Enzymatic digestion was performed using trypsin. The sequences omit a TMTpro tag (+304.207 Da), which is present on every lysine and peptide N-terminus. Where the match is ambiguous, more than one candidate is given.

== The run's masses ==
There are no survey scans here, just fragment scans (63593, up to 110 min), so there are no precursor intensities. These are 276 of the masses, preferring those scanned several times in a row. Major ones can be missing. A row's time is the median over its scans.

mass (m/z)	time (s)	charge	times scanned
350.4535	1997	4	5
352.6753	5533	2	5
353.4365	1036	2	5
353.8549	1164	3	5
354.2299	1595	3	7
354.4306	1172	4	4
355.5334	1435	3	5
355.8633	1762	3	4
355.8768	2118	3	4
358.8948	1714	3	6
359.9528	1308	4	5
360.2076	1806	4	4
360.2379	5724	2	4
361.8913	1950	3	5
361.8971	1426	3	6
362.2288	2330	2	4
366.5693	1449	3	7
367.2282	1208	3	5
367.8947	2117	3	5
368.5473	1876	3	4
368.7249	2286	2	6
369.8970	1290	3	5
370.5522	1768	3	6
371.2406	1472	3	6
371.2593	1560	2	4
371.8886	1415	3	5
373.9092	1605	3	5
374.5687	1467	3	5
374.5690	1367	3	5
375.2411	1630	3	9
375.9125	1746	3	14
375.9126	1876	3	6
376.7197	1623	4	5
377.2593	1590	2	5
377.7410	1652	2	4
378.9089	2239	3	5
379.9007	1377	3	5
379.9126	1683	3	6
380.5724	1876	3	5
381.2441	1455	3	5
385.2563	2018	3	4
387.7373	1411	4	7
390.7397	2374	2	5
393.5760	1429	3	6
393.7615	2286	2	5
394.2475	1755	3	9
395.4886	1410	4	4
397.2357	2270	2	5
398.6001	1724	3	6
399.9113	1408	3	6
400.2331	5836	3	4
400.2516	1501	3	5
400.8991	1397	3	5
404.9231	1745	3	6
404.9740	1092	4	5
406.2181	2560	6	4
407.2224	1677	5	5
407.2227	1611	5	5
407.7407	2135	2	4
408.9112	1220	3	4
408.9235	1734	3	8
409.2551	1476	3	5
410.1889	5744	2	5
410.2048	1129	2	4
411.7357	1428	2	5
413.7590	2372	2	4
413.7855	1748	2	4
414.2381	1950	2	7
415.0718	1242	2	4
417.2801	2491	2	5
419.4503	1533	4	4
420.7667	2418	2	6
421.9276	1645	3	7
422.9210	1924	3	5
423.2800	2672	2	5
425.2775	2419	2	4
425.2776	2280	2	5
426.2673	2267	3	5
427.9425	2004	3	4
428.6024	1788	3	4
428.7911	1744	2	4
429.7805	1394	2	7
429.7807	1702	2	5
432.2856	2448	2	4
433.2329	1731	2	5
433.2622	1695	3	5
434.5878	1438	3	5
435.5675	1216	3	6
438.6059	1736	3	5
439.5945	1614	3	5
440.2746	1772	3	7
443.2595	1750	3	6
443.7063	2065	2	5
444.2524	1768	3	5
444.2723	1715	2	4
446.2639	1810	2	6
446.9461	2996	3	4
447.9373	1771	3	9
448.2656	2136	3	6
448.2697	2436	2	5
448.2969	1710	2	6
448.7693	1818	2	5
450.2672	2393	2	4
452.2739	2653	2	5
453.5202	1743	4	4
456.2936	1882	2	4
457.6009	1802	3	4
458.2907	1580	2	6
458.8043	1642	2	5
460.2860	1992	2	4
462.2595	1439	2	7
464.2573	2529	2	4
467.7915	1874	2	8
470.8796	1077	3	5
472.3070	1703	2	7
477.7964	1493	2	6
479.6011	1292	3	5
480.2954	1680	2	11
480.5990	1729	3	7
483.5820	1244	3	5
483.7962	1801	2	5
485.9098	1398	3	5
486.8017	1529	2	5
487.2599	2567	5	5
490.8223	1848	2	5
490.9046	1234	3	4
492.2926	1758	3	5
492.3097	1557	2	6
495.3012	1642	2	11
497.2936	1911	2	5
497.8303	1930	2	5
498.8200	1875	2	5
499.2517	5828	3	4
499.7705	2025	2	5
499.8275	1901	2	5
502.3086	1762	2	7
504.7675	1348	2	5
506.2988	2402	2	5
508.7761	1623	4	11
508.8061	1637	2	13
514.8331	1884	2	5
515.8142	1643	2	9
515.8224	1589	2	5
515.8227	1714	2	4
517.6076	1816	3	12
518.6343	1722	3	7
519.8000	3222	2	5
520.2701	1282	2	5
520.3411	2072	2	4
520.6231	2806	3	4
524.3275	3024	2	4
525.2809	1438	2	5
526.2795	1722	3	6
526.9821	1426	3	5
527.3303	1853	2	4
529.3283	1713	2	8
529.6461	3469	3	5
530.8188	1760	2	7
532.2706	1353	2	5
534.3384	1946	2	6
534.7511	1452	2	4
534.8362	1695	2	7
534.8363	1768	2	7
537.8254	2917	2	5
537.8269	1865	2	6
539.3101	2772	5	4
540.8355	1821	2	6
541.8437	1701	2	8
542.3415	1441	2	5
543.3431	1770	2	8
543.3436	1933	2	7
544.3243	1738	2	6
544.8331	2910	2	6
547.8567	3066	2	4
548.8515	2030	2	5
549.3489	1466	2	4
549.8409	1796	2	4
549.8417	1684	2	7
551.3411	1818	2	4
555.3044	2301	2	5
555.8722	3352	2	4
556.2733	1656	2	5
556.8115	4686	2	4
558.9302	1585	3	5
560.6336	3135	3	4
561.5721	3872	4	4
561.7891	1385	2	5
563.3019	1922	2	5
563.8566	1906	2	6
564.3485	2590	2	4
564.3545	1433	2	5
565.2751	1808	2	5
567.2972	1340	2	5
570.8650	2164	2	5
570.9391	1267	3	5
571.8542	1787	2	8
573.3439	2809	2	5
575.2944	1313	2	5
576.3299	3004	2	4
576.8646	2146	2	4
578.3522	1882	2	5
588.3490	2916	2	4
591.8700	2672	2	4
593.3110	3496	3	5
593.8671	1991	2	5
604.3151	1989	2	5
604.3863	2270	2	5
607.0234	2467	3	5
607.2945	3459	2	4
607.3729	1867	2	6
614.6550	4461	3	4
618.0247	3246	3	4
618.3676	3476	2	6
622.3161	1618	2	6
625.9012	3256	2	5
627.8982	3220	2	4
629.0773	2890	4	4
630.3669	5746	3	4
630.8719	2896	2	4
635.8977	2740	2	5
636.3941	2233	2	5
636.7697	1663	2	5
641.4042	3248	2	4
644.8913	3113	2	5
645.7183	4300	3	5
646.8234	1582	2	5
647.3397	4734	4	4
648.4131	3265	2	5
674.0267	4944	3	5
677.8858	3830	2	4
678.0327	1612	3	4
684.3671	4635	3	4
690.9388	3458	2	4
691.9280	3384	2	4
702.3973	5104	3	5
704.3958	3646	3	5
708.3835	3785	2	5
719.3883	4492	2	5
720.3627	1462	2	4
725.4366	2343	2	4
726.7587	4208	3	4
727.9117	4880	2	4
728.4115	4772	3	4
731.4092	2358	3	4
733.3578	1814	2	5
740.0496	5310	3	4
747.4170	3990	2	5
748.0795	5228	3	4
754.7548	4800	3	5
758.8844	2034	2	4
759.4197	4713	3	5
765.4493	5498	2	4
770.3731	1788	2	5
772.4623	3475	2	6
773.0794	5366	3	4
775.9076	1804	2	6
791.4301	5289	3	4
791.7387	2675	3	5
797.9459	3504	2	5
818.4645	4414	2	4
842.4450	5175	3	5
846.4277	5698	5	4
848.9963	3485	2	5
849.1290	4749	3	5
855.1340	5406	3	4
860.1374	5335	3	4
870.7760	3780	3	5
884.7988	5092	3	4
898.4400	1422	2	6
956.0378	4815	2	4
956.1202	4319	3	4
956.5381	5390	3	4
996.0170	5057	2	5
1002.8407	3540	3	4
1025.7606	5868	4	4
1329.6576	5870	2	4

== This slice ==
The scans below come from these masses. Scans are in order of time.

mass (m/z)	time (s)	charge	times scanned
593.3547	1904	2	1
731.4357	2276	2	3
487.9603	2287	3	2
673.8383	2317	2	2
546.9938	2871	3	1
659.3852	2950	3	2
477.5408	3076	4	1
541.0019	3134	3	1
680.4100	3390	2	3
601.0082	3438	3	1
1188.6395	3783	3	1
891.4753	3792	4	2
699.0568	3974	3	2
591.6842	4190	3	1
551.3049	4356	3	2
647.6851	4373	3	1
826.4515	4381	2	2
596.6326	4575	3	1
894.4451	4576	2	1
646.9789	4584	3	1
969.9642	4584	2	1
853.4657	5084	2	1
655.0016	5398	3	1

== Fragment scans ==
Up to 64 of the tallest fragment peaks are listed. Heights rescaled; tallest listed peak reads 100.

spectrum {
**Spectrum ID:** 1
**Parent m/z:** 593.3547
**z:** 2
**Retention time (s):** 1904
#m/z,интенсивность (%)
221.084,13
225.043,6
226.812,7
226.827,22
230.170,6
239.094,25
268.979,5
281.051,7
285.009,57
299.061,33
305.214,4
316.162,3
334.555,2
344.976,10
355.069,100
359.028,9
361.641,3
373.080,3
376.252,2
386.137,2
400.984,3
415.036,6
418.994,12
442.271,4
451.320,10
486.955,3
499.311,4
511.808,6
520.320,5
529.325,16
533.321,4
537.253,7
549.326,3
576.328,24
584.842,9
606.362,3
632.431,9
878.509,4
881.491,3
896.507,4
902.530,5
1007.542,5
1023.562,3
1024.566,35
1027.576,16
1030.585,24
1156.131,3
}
Potential peptides: no reliable match

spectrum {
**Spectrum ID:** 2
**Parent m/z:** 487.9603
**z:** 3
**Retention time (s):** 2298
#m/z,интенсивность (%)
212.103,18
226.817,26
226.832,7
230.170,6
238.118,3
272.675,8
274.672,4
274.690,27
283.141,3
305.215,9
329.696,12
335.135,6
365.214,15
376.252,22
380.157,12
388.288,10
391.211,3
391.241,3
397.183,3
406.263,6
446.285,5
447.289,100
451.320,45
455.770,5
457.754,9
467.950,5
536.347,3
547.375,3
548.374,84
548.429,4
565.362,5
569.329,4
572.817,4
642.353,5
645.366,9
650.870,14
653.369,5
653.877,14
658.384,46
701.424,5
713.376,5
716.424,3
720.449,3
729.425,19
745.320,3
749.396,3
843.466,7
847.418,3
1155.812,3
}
Potential peptides:
* AAPNANAPK	0.99
Assigned peaks:
| m/z | ion |
|---|---|
| 451.320 | y1+ |
| 548.374 | y2+ |
| 274.690 | y2++ |
| 376.252 | b1+ |
| 447.289 | b2+ |
| 658.384 | b4+ |
| 729.425 | b5+ |
| 843.466 | b6+ |
| 716.424 | y4-NH3+ |
| 701.424 | a5+ |
| 212.103 | PN internal |
| 283.141 | APN internal |
| 397.183 | PNAN internal |
| 305.215 | cleaved tag |

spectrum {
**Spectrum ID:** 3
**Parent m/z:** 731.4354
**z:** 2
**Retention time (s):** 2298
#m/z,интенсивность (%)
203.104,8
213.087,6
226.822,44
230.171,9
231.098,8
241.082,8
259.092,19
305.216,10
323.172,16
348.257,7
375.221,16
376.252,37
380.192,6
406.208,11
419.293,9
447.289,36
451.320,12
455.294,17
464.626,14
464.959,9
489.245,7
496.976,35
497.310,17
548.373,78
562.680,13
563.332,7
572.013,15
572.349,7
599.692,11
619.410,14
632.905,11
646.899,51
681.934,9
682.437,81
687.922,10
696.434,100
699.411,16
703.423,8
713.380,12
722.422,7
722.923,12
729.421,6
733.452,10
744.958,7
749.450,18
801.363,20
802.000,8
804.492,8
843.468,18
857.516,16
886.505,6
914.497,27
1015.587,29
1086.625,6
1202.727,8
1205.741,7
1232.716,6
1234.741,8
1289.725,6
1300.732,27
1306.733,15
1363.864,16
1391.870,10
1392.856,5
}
The same neutral mass as scan 2, at another charge and at about the same time. Shared peaks include that scan's b1+, b2+, b5+, b6+, y1+ and y2+.
Potential peptides:
* AAPNANAPK	0.99
Assigned peaks:
| m/z | ion |
|---|---|
| 451.320 | y1+ |
| 548.373 | y2+ |
| 619.410 | y3+ |
| 733.452 | y4+ |
| 804.492 | y5+ |
| 1015.587 | y7+ |
| 1086.625 | y8+ |
| 376.252 | b1+ |
| 447.289 | b2+ |
| 729.421 | b5+ |
| 843.468 | b6+ |
| 914.497 | b7+ |
| 348.257 | a1+ |
| 419.293 | a2+ |
| 886.505 | a7+ |
| 722.923 | prec-NH3++ |
| 305.216 | cleaved tag |

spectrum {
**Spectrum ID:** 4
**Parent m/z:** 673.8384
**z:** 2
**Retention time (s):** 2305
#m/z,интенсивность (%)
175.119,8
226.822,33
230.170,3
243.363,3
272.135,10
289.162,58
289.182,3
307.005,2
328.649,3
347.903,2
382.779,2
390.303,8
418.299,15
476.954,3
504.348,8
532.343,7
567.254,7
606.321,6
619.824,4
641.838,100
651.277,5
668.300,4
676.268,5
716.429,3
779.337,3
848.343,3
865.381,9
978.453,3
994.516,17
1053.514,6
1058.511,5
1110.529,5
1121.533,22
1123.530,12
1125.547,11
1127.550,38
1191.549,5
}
Potential peptides:
* INM[Oxidation]TYDNR	0.99
Assigned peaks:
| m/z | ion |
|---|---|
| 175.119 | y1+ |
| 289.162 | y2+ |
| 567.254 | y4+ |
| 668.300 | y5+ |
| 418.299 | b1+ |
| 532.343 | b2+ |
| 1058.511 | b6+ |
| 272.135 | y2-NH3+ |
| 651.277 | y5-NH3+ |
| 865.381 | y7-CH4SO+ |
| 716.429 | b4-CH4SO+ |
| 994.516 | b6-CH4SO+ |
| 390.303 | a1+ |
| 504.348 | a2+ |
| 641.838 | prec-CH4SO++ |

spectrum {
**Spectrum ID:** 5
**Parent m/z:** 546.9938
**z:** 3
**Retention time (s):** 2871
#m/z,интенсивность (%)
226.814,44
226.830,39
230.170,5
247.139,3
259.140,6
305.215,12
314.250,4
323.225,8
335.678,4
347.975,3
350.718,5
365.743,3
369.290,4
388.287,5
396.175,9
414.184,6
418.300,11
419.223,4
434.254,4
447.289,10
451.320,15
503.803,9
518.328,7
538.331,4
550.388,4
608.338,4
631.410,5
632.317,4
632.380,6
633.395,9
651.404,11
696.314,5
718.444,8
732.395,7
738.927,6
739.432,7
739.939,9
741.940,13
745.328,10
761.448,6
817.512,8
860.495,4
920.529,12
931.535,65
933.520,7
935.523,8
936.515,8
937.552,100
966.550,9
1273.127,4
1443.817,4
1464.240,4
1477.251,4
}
Potential peptides:
* LSQQQVAEK	0.90
Assigned peaks:
| m/z | ion |
|---|---|
| 451.320 | y1+ |
| 651.404 | y3+ |
| 503.803 | y6++ |
| 418.300 | b1+ |
| 633.395 | b3+ |
| 761.448 | b4+ |
| 305.215 | cleaved tag |

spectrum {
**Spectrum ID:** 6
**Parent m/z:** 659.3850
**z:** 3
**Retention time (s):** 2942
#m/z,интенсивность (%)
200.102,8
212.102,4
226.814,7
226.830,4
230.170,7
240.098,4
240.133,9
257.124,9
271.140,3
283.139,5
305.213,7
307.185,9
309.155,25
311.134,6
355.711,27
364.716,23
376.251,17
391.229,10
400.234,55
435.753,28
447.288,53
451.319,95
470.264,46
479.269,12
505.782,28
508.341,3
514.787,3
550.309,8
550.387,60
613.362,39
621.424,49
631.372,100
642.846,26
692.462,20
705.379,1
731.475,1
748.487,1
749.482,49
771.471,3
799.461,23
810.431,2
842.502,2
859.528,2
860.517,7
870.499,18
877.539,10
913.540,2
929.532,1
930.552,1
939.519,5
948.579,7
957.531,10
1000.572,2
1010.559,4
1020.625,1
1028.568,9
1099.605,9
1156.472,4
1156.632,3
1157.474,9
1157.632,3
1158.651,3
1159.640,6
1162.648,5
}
Potential peptides:
* AAPSPAASAAQGAAVK	0.99
Assigned peaks:
| m/z | ion |
|---|---|
| 451.319 | y1+ |
| 550.387 | y2+ |
| 621.424 | y3+ |
| 692.462 | y4+ |
| 749.482 | y5+ |
| 877.539 | y6+ |
| 948.579 | y7+ |
| 376.251 | b1+ |
| 447.288 | b2+ |
| 631.372 | b4+ |
| 799.461 | b6+ |
| 870.499 | b7+ |
| 957.531 | b8+ |
| 1028.568 | b9+ |
| 1099.605 | b10+ |
| 860.517 | y6-NH3+ |
| 613.362 | b4-H2O+ |
| 939.519 | b8-H2O+ |
| 1010.559 | b9-H2O+ |
| 771.471 | a6+ |
| 842.502 | a7+ |
| 929.532 | a8+ |
| 1000.572 | a9+ |
| 200.102 | AQ internal |
| 240.133 | PAA internal |
| 257.124 | AQG internal |
| 271.140 | AAQ internal |
| 305.213 | cleaved tag |

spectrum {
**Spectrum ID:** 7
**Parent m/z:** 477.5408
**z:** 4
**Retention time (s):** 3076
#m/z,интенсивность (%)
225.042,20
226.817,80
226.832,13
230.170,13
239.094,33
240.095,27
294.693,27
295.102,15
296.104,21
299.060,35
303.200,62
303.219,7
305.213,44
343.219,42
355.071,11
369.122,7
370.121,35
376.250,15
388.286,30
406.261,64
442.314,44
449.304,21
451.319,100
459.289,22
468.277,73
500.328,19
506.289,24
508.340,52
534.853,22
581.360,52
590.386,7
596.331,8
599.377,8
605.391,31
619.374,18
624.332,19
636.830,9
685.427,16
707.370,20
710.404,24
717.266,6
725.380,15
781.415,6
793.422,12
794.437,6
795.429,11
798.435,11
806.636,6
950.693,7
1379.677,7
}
Potential peptides:
* YLEENAKK	0.99
Assigned peaks:
| m/z | ion |
|---|---|
| 451.319 | y1+ |
| 442.314 | y2++ |
| 534.853 | y4++ |
| 599.377 | y5++ |
| 468.277 | b1+ |
| 581.360 | b2+ |
| 710.404 | b3+ |
| 305.213 | cleaved tag |

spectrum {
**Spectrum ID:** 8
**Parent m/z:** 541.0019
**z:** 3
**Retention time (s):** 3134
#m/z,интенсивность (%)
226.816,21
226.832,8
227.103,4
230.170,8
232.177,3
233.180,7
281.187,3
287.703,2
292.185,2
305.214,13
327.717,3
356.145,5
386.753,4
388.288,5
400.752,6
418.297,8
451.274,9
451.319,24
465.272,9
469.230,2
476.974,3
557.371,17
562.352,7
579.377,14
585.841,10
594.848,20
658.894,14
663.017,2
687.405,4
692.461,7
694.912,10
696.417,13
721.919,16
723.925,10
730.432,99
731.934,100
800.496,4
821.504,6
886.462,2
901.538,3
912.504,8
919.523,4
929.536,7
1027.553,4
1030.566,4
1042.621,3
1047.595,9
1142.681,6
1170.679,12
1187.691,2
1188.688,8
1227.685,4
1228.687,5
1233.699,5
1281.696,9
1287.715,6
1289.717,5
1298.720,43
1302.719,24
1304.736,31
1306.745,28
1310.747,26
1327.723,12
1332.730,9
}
Potential peptides:
* LRPEELQK	0.99
Assigned peaks:
| m/z | ion |
|---|---|
| 451.319 | y1+ |
| 579.377 | y2+ |
| 692.461 | y3+ |
| 821.504 | y4+ |
| 1047.595 | y6+ |
| 418.297 | b1+ |
| 287.703 | b2++ |
| 800.496 | b4+ |
| 400.752 | b4++ |
| 929.536 | b5+ |
| 465.272 | b5++ |
| 1042.621 | b6+ |
| 1170.679 | b7+ |
| 585.841 | b7++ |
| 562.352 | y2-NH3+ |
| 1030.566 | y6-NH3+ |
| 557.371 | b2-NH3+ |
| 327.717 | b3-NH3++ |
| 912.504 | b5-NH3+ |
| 901.538 | a5+ |
| 1142.681 | a7+ |
| 356.145 | PEE internal |
| 469.230 | PEEL internal |
| 305.214 | cleaved tag |

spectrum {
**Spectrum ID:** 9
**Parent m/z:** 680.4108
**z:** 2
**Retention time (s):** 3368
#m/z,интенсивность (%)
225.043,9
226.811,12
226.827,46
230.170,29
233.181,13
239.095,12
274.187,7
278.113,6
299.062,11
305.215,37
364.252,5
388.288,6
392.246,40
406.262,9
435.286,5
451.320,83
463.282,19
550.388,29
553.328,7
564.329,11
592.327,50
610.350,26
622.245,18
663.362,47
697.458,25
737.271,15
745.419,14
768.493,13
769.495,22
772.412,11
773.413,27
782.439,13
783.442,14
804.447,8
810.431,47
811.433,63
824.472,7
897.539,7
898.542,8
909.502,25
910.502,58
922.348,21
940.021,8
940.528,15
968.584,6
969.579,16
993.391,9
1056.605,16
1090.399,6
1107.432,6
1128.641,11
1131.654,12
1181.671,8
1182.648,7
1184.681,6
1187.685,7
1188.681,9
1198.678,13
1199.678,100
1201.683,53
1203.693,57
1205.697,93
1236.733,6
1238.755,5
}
Potential peptides:
* SAEAFVK	0.99
Assigned peaks:
| m/z | ion |
|---|---|
| 451.320 | y1+ |
| 550.388 | y2+ |
| 697.458 | y3+ |
| 768.493 | y4+ |
| 897.539 | y5+ |
| 968.584 | y6+ |
| 392.246 | b1+ |
| 463.282 | b2+ |
| 592.327 | b3+ |
| 663.362 | b4+ |
| 810.431 | b5+ |
| 909.502 | b6+ |
| 364.252 | a1+ |
| 435.286 | a2+ |
| 564.329 | a3+ |
| 782.439 | a5+ |
| 305.215 | cleaved tag |

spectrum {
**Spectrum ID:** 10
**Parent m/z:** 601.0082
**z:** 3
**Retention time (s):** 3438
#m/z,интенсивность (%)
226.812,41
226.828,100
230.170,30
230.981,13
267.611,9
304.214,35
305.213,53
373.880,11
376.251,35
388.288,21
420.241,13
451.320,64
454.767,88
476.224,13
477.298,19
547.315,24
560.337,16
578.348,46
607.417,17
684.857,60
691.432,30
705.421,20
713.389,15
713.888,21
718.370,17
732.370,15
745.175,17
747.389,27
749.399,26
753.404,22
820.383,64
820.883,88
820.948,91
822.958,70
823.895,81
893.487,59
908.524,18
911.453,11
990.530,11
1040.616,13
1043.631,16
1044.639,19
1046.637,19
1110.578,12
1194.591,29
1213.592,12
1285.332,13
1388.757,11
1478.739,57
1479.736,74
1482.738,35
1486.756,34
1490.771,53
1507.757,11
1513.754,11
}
Potential peptides:
* ATTISDWDRK	0.99
Assigned peaks:
| m/z | ion |
|---|---|
| 451.320 | y1+ |
| 607.417 | y2+ |
| 304.214 | y2++ |
| 908.524 | y4+ |
| 454.767 | y4++ |
| 1110.578 | y6+ |
| 713.389 | y9++ |
| 376.251 | b1+ |
| 477.298 | b2+ |
| 578.348 | b3+ |
| 691.432 | b4+ |
| 893.487 | b6+ |
| 1194.591 | b8+ |
| 705.421 | y3-NH3+ |
| 560.337 | b3-H2O+ |
| 305.213 | cleaved tag |
| 713.888 | y9++ isotope |

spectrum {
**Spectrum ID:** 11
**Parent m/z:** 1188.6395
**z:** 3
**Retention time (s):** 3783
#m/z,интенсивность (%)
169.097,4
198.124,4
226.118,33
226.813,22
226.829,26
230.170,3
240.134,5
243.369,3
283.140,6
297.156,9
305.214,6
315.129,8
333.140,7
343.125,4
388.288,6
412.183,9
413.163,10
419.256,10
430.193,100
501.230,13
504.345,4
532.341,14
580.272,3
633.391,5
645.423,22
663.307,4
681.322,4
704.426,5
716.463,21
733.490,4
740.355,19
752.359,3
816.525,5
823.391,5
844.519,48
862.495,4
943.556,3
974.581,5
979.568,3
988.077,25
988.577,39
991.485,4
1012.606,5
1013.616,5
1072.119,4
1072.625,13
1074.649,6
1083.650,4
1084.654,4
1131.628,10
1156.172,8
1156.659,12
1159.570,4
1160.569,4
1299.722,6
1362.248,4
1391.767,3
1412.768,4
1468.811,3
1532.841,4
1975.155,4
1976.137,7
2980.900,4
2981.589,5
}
Potential peptides:
* NLLAQPAAGTTEAKPAPAPQADTPAAAPQGE isolated at M+1	0.85
* something else	0.15
Assigned peaks:
| m/z | ion |
|---|---|
| 333.140 | y3+ |
| 430.193 | y4+ |
| 501.230 | y5+ |
| 740.355 | y8+ |
| 419.256 | b1+ |
| 532.341 | b2+ |
| 645.423 | b3+ |
| 716.463 | b4+ |
| 844.519 | b5+ |
| 1012.606 | b7+ |
| 1083.650 | b8+ |
| 1975.155 | b14+ |
| 988.077 | b14++ |
| 1072.119 | b16++ |
| 1156.172 | b18++ |
| 315.129 | y3-H2O+ |
| 412.183 | y4-H2O+ |
| 413.163 | y4-NH3+ |
| 823.391 | y9-H2O+ |
| 979.568 | b14-NH3++ |
| 504.345 | a2+ |
| 816.525 | a5+ |
| 169.097 | PA internal |
| 198.124 | QP-CO internal |
| 226.118 | QP internal |
| 240.134 | PAA internal |
| 283.140 | PQG internal |
| 297.156 | AQP internal |
| 580.272 | PAPQAD internal |
| 633.391 | EAK internal |
| 305.214 | cleaved tag |
| 988.577 | b14++ isotope |
| 1013.616 | b7+ isotope |
| 1072.625 | b16++ isotope |
| 1084.654 | b8+ isotope |

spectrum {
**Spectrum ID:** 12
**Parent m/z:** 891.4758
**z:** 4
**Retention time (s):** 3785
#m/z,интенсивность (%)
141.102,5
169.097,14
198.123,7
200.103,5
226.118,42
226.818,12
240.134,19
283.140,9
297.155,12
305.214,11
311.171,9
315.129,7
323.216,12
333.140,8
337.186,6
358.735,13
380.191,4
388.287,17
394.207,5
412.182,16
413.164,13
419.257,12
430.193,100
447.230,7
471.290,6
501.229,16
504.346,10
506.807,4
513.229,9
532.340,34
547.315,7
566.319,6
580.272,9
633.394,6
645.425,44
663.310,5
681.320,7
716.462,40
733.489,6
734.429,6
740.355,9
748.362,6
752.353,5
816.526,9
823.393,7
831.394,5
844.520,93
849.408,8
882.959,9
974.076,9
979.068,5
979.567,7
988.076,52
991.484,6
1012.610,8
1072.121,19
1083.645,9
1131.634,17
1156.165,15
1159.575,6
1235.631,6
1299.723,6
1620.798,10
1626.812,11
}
Potential peptides:
* NLLAQPAAGTTEAKPAPAPQADTPAAAPQGE	0.90
Assigned peaks:
| m/z | ion |
|---|---|
| 333.140 | y3+ |
| 430.193 | y4+ |
| 501.229 | y5+ |
| 740.355 | y8+ |
| 419.257 | b1+ |
| 532.340 | b2+ |
| 645.425 | b3+ |
| 716.462 | b4+ |
| 844.520 | b5+ |
| 1012.610 | b7+ |
| 1083.645 | b8+ |
| 988.076 | b14++ |
| 1072.121 | b16++ |
| 1156.165 | b18++ |
| 315.129 | y3-H2O+ |
| 412.182 | y4-H2O+ |
| 413.164 | y4-NH3+ |
| 823.393 | y9-H2O+ |
| 979.068 | b14-H2O++ |
| 979.567 | b14-NH3++ |
| 504.346 | a2+ |
| 816.526 | a5+ |
| 141.102 | PA-CO internal |
| 169.097 | PA internal |
| 198.123 | QP-CO internal |
| 200.103 | AQ internal |
| 226.118 | QP internal |
| 240.134 | PAA internal |
| 283.140 | PQG internal |
| 297.155 | AQP internal |
| 311.171 | PAAA internal |
| 337.186 | PAPA internal |
| 394.207 | PAPQ internal |
| 513.229 | PQADT internal |
| 580.272 | PAPQAD internal |
| 305.214 | cleaved tag |

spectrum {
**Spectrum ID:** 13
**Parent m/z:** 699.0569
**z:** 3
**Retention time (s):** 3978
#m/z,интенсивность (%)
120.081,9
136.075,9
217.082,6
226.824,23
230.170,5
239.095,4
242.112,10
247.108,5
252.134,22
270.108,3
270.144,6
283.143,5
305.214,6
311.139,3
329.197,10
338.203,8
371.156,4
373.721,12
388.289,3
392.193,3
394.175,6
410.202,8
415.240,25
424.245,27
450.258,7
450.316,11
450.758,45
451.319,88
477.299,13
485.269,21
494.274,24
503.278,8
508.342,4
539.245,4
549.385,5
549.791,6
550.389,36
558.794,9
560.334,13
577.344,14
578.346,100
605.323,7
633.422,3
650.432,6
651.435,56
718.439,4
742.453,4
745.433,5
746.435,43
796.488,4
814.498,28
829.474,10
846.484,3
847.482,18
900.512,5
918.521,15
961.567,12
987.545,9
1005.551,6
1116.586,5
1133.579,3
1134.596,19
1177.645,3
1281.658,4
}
Potential peptides:
* TATPATASQ[Deamidated]FYTVK	0.99
Assigned peaks:
| m/z | ion |
|---|---|
| 451.319 | y1+ |
| 550.389 | y2+ |
| 651.435 | y3+ |
| 814.498 | y4+ |
| 961.567 | y5+ |
| 1177.645 | y7+ |
| 477.299 | b2+ |
| 578.346 | b3+ |
| 746.435 | b5+ |
| 847.482 | b6+ |
| 918.521 | b7+ |
| 1005.551 | b8+ |
| 1134.596 | b9+ |
| 1281.658 | b10+ |
| 633.422 | y3-H2O+ |
| 796.488 | y4-H2O+ |
| 560.334 | b3-H2O+ |
| 829.474 | b6-H2O+ |
| 900.512 | b7-H2O+ |
| 987.545 | b8-H2O+ |
| 1116.586 | b9-H2O+ |
| 718.439 | a5+ |
| 217.082 | SQ[Deamidated] internal |
| 252.134 | ATP-H2O internal |
| 270.144 | ATP internal |
| 283.143 | FY-CO internal |
| 311.139 | FY internal |
| 120.081 | F immonium |
| 136.075 | Y immonium |
| 305.214 | cleaved tag |

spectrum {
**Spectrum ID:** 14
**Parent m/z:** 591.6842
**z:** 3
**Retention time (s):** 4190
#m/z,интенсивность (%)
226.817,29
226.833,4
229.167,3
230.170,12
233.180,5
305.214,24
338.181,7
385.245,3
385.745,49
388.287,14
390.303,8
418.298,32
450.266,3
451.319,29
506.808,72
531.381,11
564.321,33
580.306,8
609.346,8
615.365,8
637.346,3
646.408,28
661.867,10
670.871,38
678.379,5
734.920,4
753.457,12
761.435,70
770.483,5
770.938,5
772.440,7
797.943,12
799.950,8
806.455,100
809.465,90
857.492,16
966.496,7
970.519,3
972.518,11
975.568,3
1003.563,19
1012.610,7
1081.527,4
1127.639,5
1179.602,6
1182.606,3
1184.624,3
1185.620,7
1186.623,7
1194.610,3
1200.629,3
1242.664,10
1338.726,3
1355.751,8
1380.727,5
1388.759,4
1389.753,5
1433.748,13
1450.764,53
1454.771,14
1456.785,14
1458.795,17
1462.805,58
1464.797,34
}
Potential peptides:
* LIDDLEYRK	0.99
Assigned peaks:
| m/z | ion |
|---|---|
| 451.319 | y1+ |
| 770.483 | y3+ |
| 385.745 | y3++ |
| 450.266 | y4++ |
| 1012.610 | y5+ |
| 506.808 | y5++ |
| 1127.639 | y6+ |
| 564.321 | y6++ |
| 1242.664 | y7+ |
| 1355.751 | y8+ |
| 678.379 | y8++ |
| 418.298 | b1+ |
| 531.381 | b2+ |
| 646.408 | b3+ |
| 761.435 | b4+ |
| 1003.563 | b6+ |
| 661.867 | b8++ |
| 753.457 | y3-NH3+ |
| 1338.726 | y8-NH3+ |
| 390.303 | a1+ |
| 975.568 | a6+ |
| 305.214 | cleaved tag |

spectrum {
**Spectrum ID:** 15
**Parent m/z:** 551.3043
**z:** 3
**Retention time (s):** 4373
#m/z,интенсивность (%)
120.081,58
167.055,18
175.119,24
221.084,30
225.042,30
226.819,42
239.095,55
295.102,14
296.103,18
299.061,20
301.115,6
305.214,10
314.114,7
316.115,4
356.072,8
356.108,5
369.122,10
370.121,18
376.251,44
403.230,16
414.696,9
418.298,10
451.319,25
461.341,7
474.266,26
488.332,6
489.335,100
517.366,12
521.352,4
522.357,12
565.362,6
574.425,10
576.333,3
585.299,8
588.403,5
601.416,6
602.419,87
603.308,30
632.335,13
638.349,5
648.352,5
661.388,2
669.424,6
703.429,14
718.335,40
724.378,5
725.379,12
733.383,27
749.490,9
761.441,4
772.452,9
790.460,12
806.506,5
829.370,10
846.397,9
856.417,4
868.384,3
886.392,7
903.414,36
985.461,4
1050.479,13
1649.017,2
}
Potential peptides:
* ALIFGQDEAIDR	0.99
Assigned peaks:
| m/z | ion |
|---|---|
| 175.119 | y1+ |
| 403.230 | y3+ |
| 474.266 | y4+ |
| 603.308 | y5+ |
| 718.335 | y6+ |
| 846.397 | y7+ |
| 903.414 | y8+ |
| 1050.479 | y9+ |
| 376.251 | b1+ |
| 489.335 | b2+ |
| 602.419 | b3+ |
| 749.490 | b4+ |
| 806.506 | b5+ |
| 585.299 | y5-H2O+ |
| 829.370 | y7-NH3+ |
| 414.696 | y7-H2O++ |
| 886.392 | y8-NH3+ |
| 461.341 | a2+ |
| 574.425 | a3+ |
| 301.115 | GQD internal |
| 316.115 | DEA internal |
| 120.081 | F immonium |
| 305.214 | cleaved tag |

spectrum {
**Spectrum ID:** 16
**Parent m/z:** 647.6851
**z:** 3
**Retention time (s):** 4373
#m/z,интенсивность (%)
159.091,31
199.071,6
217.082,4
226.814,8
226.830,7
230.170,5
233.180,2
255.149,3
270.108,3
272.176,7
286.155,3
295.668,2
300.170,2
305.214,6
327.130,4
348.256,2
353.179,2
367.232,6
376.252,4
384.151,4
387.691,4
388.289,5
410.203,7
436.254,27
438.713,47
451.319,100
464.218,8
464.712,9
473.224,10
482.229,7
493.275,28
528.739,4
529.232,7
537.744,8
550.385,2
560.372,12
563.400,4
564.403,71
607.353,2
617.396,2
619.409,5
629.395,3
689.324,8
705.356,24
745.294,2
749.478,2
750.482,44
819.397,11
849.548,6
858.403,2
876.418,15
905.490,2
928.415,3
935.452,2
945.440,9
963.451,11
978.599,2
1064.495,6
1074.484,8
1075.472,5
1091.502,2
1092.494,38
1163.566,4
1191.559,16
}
Potential peptides:
* MGPDNGSEVWLK	0.99
Assigned peaks:
| m/z | ion |
|---|---|
| 451.319 | y1+ |
| 564.403 | y2+ |
| 750.482 | y3+ |
| 849.548 | y4+ |
| 978.599 | y5+ |
| 436.254 | b1+ |
| 493.275 | b2+ |
| 705.356 | b4+ |
| 819.397 | b5+ |
| 876.418 | b6+ |
| 963.451 | b7+ |
| 1092.494 | b8+ |
| 1191.559 | b9+ |
| 367.232 | y3-NH3++ |
| 858.403 | b6-H2O+ |
| 945.440 | b7-H2O+ |
| 1074.484 | b8-H2O+ |
| 1075.472 | b8-NH3+ |
| 935.452 | a7+ |
| 1064.495 | a8+ |
| 1163.566 | a9+ |
| 199.071 | SE-H2O internal |
| 217.082 | SE internal |
| 270.108 | GPD internal |
| 272.176 | WL-CO internal |
| 286.155 | VW internal |
| 300.170 | WL internal |
| 327.130 | PDN internal |
| 384.151 | GPDN internal |
| 159.091 | W immonium |
| 305.214 | cleaved tag |

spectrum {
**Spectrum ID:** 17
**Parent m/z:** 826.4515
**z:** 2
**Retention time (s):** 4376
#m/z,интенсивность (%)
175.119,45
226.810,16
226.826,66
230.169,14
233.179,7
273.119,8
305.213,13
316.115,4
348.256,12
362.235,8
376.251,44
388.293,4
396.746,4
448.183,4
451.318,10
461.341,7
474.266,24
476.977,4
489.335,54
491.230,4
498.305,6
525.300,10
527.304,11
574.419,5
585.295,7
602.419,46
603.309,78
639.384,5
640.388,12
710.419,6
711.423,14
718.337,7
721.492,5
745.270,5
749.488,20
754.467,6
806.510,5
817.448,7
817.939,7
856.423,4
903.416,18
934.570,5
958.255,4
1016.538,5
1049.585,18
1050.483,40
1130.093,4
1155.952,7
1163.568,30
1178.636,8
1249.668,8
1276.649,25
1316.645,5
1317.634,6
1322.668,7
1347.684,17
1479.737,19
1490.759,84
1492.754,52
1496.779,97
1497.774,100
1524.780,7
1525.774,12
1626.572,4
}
The same neutral mass as scan 15, at another charge and at about the same time. Recurring here: scan 15's b4+, b5+, y1+, y4+, y5+, y6+, y8+ and y9+.
Potential peptides:
* ALIFGQDEAIDR	0.99
Assigned peaks:
| m/z | ion |
|---|---|
| 175.119 | y1+ |
| 474.266 | y4+ |
| 603.309 | y5+ |
| 718.337 | y6+ |
| 903.416 | y8+ |
| 1050.483 | y9+ |
| 1163.568 | y10+ |
| 1276.649 | y11+ |
| 376.251 | b1+ |
| 489.335 | b2+ |
| 602.419 | b3+ |
| 749.488 | b4+ |
| 806.510 | b5+ |
| 934.570 | b6+ |
| 1049.585 | b7+ |
| 1178.636 | b8+ |
| 1249.668 | b9+ |
| 273.119 | y2-NH3+ |
| 585.295 | y5-H2O+ |
| 348.256 | a1+ |
| 461.341 | a2+ |
| 574.419 | a3+ |
| 721.492 | a4+ |
| 817.448 | prec-H2O++ |
| 817.939 | prec-NH3++ |
| 316.115 | DEA internal |
| 448.183 | FGQD internal |
| 305.213 | cleaved tag |

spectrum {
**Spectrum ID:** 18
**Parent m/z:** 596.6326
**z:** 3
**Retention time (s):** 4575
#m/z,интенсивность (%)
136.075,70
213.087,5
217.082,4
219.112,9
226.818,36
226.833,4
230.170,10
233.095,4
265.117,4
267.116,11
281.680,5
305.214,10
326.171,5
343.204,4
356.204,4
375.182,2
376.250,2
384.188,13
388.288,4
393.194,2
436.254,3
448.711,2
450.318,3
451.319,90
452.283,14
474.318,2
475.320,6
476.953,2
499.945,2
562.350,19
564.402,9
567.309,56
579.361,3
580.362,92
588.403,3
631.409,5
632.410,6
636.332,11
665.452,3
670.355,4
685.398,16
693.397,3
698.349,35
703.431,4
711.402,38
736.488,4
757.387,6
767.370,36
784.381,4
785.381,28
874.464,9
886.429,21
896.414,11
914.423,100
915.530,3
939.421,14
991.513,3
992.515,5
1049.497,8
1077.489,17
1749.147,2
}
Potential peptides:
* FDMSEYMEK	0.99
Assigned peaks:
| m/z | ion |
|---|---|
| 451.319 | y1+ |
| 580.362 | y2+ |
| 711.402 | y3+ |
| 356.204 | y3++ |
| 874.464 | y4+ |
| 452.283 | b1+ |
| 567.309 | b2+ |
| 698.349 | b3+ |
| 785.381 | b4+ |
| 914.423 | b5+ |
| 1077.489 | b6+ |
| 562.350 | y2-H2O+ |
| 281.680 | y2-H2O++ |
| 693.397 | y3-H2O+ |
| 767.370 | b4-H2O+ |
| 896.414 | b5-H2O+ |
| 670.355 | a3+ |
| 757.387 | a4+ |
| 886.429 | a5+ |
| 1049.497 | a6+ |
| 217.082 | SE internal |
| 136.075 | Y immonium |
| 305.214 | cleaved tag |

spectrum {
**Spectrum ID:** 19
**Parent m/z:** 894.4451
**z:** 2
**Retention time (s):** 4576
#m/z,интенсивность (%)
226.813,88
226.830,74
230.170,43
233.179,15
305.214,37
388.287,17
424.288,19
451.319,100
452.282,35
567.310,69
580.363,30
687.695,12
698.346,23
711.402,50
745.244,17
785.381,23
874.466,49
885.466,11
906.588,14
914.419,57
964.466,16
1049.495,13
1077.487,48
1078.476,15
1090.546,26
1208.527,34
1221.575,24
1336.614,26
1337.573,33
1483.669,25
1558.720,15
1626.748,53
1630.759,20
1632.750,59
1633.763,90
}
Same neutral mass as scan 18, at another charge and at about the same time. The peaks in common include scan 18's b3+, b4+, b5+, b6+, y1+, y2+, y3+ and y4+.
Potential peptides:
* FDMSEYMEK	0.99
Assigned peaks:
| m/z | ion |
|---|---|
| 451.319 | y1+ |
| 580.363 | y2+ |
| 711.402 | y3+ |
| 874.466 | y4+ |
| 1090.546 | y6+ |
| 1221.575 | y7+ |
| 1336.614 | y8+ |
| 452.282 | b1+ |
| 567.310 | b2+ |
| 698.346 | b3+ |
| 785.381 | b4+ |
| 914.419 | b5+ |
| 1077.487 | b6+ |
| 1208.527 | b7+ |
| 1337.573 | b8+ |
| 424.288 | a1+ |
| 1049.495 | a6+ |
| 305.214 | cleaved tag |

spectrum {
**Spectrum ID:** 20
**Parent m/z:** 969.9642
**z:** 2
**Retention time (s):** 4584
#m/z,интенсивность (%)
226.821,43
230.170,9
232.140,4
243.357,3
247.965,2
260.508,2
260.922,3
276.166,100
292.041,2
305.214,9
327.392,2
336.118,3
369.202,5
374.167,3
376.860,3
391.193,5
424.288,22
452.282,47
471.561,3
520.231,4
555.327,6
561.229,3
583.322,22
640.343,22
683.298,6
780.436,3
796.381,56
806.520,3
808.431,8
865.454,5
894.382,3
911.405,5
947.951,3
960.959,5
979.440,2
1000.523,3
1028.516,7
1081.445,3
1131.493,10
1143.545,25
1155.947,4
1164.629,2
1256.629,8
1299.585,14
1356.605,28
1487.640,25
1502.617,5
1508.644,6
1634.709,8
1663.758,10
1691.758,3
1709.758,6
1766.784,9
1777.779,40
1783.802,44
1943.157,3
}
Potential peptides:
* FMGPAGYDLYEDTR	0.99
Assigned peaks:
| m/z | ion |
|---|---|
| 276.166 | y2+ |
| 391.193 | y3+ |
| 520.231 | y4+ |
| 683.298 | y5+ |
| 796.381 | y6+ |
| 911.405 | y7+ |
| 1131.493 | y9+ |
| 1299.585 | y11+ |
| 1356.605 | y12+ |
| 1487.640 | y13+ |
| 452.282 | b1+ |
| 583.322 | b2+ |
| 640.343 | b3+ |
| 808.431 | b5+ |
| 865.454 | b6+ |
| 1028.516 | b7+ |
| 1143.545 | b8+ |
| 1256.629 | b9+ |
| 1663.758 | b12+ |
| 374.167 | y3-NH3+ |
| 894.382 | y7-NH3+ |
| 424.288 | a1+ |
| 555.327 | a2+ |
| 780.436 | a5+ |
| 1000.523 | a7+ |
| 960.959 | prec-H2O++ |
| 336.118 | GYD internal |
| 305.214 | cleaved tag |

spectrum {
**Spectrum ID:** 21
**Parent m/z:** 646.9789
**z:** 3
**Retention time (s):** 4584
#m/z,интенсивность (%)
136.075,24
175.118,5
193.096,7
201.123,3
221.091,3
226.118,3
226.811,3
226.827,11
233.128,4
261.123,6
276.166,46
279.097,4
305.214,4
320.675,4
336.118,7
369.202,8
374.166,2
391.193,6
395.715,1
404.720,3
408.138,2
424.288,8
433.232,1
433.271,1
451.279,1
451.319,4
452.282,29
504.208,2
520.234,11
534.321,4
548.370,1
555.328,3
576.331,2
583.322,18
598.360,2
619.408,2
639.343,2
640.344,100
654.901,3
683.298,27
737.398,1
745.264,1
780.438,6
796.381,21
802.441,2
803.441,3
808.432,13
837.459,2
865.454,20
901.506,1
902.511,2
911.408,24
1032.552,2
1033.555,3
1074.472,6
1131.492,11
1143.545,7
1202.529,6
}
Same neutral mass as scan 20, in a different charge state and at about the same time. Recurring here: that scan's b8+, y2+, y3+, y4+, y5+, y6+, y7+ and y9+.
Potential peptides:
* FMGPAGYDLYEDTR	0.99
Assigned peaks:
| m/z | ion |
|---|---|
| 175.118 | y1+ |
| 276.166 | y2+ |
| 391.193 | y3+ |
| 520.234 | y4+ |
| 683.298 | y5+ |
| 796.381 | y6+ |
| 911.408 | y7+ |
| 1074.472 | y8+ |
| 1131.492 | y9+ |
| 1202.529 | y10+ |
| 452.282 | b1+ |
| 583.322 | b2+ |
| 640.344 | b3+ |
| 737.398 | b4+ |
| 808.432 | b5+ |
| 865.454 | b6+ |
| 1143.545 | b8+ |
| 374.166 | y3-NH3+ |
| 424.288 | a1+ |
| 555.328 | a2+ |
| 780.438 | a5+ |
| 837.459 | a6+ |
| 193.096 | GY-CO internal |
| 221.091 | GY internal |
| 226.118 | GPA internal |
| 279.097 | YD internal |
| 336.118 | GYD internal |
| 408.138 | YED internal |
| 504.208 | PAGYD internal |
| 136.075 | Y immonium |
| 305.214 | cleaved tag |

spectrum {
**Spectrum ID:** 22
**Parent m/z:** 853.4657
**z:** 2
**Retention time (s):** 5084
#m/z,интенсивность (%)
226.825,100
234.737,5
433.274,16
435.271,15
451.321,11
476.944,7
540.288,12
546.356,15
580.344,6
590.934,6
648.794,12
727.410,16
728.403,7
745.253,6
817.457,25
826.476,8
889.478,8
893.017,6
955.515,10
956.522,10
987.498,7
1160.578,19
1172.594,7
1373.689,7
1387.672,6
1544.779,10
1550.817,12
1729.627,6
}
Potential peptides:
* QIPMDVPADFLR	0.80
* something else	0.20
Assigned peaks:
| m/z | ion |
|---|---|
| 435.271 | y3+ |
| 817.457 | y7+ |
| 1160.578 | y10+ |
| 433.274 | b1+ |
| 546.356 | b2+ |
| 889.478 | b5+ |

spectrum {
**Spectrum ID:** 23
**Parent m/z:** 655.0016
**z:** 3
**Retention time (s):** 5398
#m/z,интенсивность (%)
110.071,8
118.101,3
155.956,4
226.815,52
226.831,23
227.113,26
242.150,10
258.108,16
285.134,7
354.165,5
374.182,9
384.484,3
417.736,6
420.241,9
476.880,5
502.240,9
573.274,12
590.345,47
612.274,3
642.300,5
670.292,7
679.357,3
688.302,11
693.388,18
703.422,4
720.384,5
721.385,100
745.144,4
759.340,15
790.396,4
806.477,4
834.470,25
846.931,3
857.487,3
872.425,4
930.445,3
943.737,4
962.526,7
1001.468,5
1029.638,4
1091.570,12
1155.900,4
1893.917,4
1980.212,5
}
Potential peptides:
* DLGMLQELADAGAFHA	0.99
Assigned peaks:
| m/z | ion |
|---|---|
| 227.113 | y2+ |
| 374.182 | y3+ |
| 502.240 | y5+ |
| 573.274 | y6+ |
| 688.302 | y7+ |
| 759.340 | y8+ |
| 872.425 | y9+ |
| 1001.468 | y10+ |
| 420.241 | b1+ |
| 590.345 | b3+ |
| 721.385 | b4+ |
| 834.470 | b5+ |
| 962.526 | b6+ |
| 1091.570 | b7+ |
| 670.292 | y7-H2O+ |
| 693.388 | a4+ |
| 806.477 | a5+ |
| 242.150 | LQ internal |
| 258.108 | QE internal |
| 285.134 | FH internal |
| 110.071 | H immonium |

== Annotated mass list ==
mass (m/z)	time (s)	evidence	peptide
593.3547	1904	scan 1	unassigned
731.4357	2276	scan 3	AAPNANAPK
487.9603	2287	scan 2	AAPNANAPK
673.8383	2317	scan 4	INM[Oxidation]TYDNR
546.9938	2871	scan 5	LSQQQVAEK
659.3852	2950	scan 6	AAPSPAASAAQGAAVK
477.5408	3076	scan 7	YLEENAKK
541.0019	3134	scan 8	LRPEELQK
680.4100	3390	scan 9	SAEAFVK
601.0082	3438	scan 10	ATTISDWDRK
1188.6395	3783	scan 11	NLLAQPAAGTTEAKPAPAPQADTPAAAPQGE isolated at M+1
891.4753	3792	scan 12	NLLAQPAAGTTEAKPAPAPQADTPAAAPQGE
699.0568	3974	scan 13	TATPATASQ[Deamidated]FYTVK
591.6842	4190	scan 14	LIDDLEYRK
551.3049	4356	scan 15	ALIFGQDEAIDR
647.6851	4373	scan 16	MGPDNGSEVWLK
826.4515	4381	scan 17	ALIFGQDEAIDR
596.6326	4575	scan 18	FDMSEYMEK
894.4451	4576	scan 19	FDMSEYMEK
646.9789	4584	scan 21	FMGPAGYDLYEDTR
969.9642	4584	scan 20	FMGPAGYDLYEDTR
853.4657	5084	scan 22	QIPMDVPADFLR (uncertain)
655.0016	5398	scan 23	DLGMLQELADAGAFHA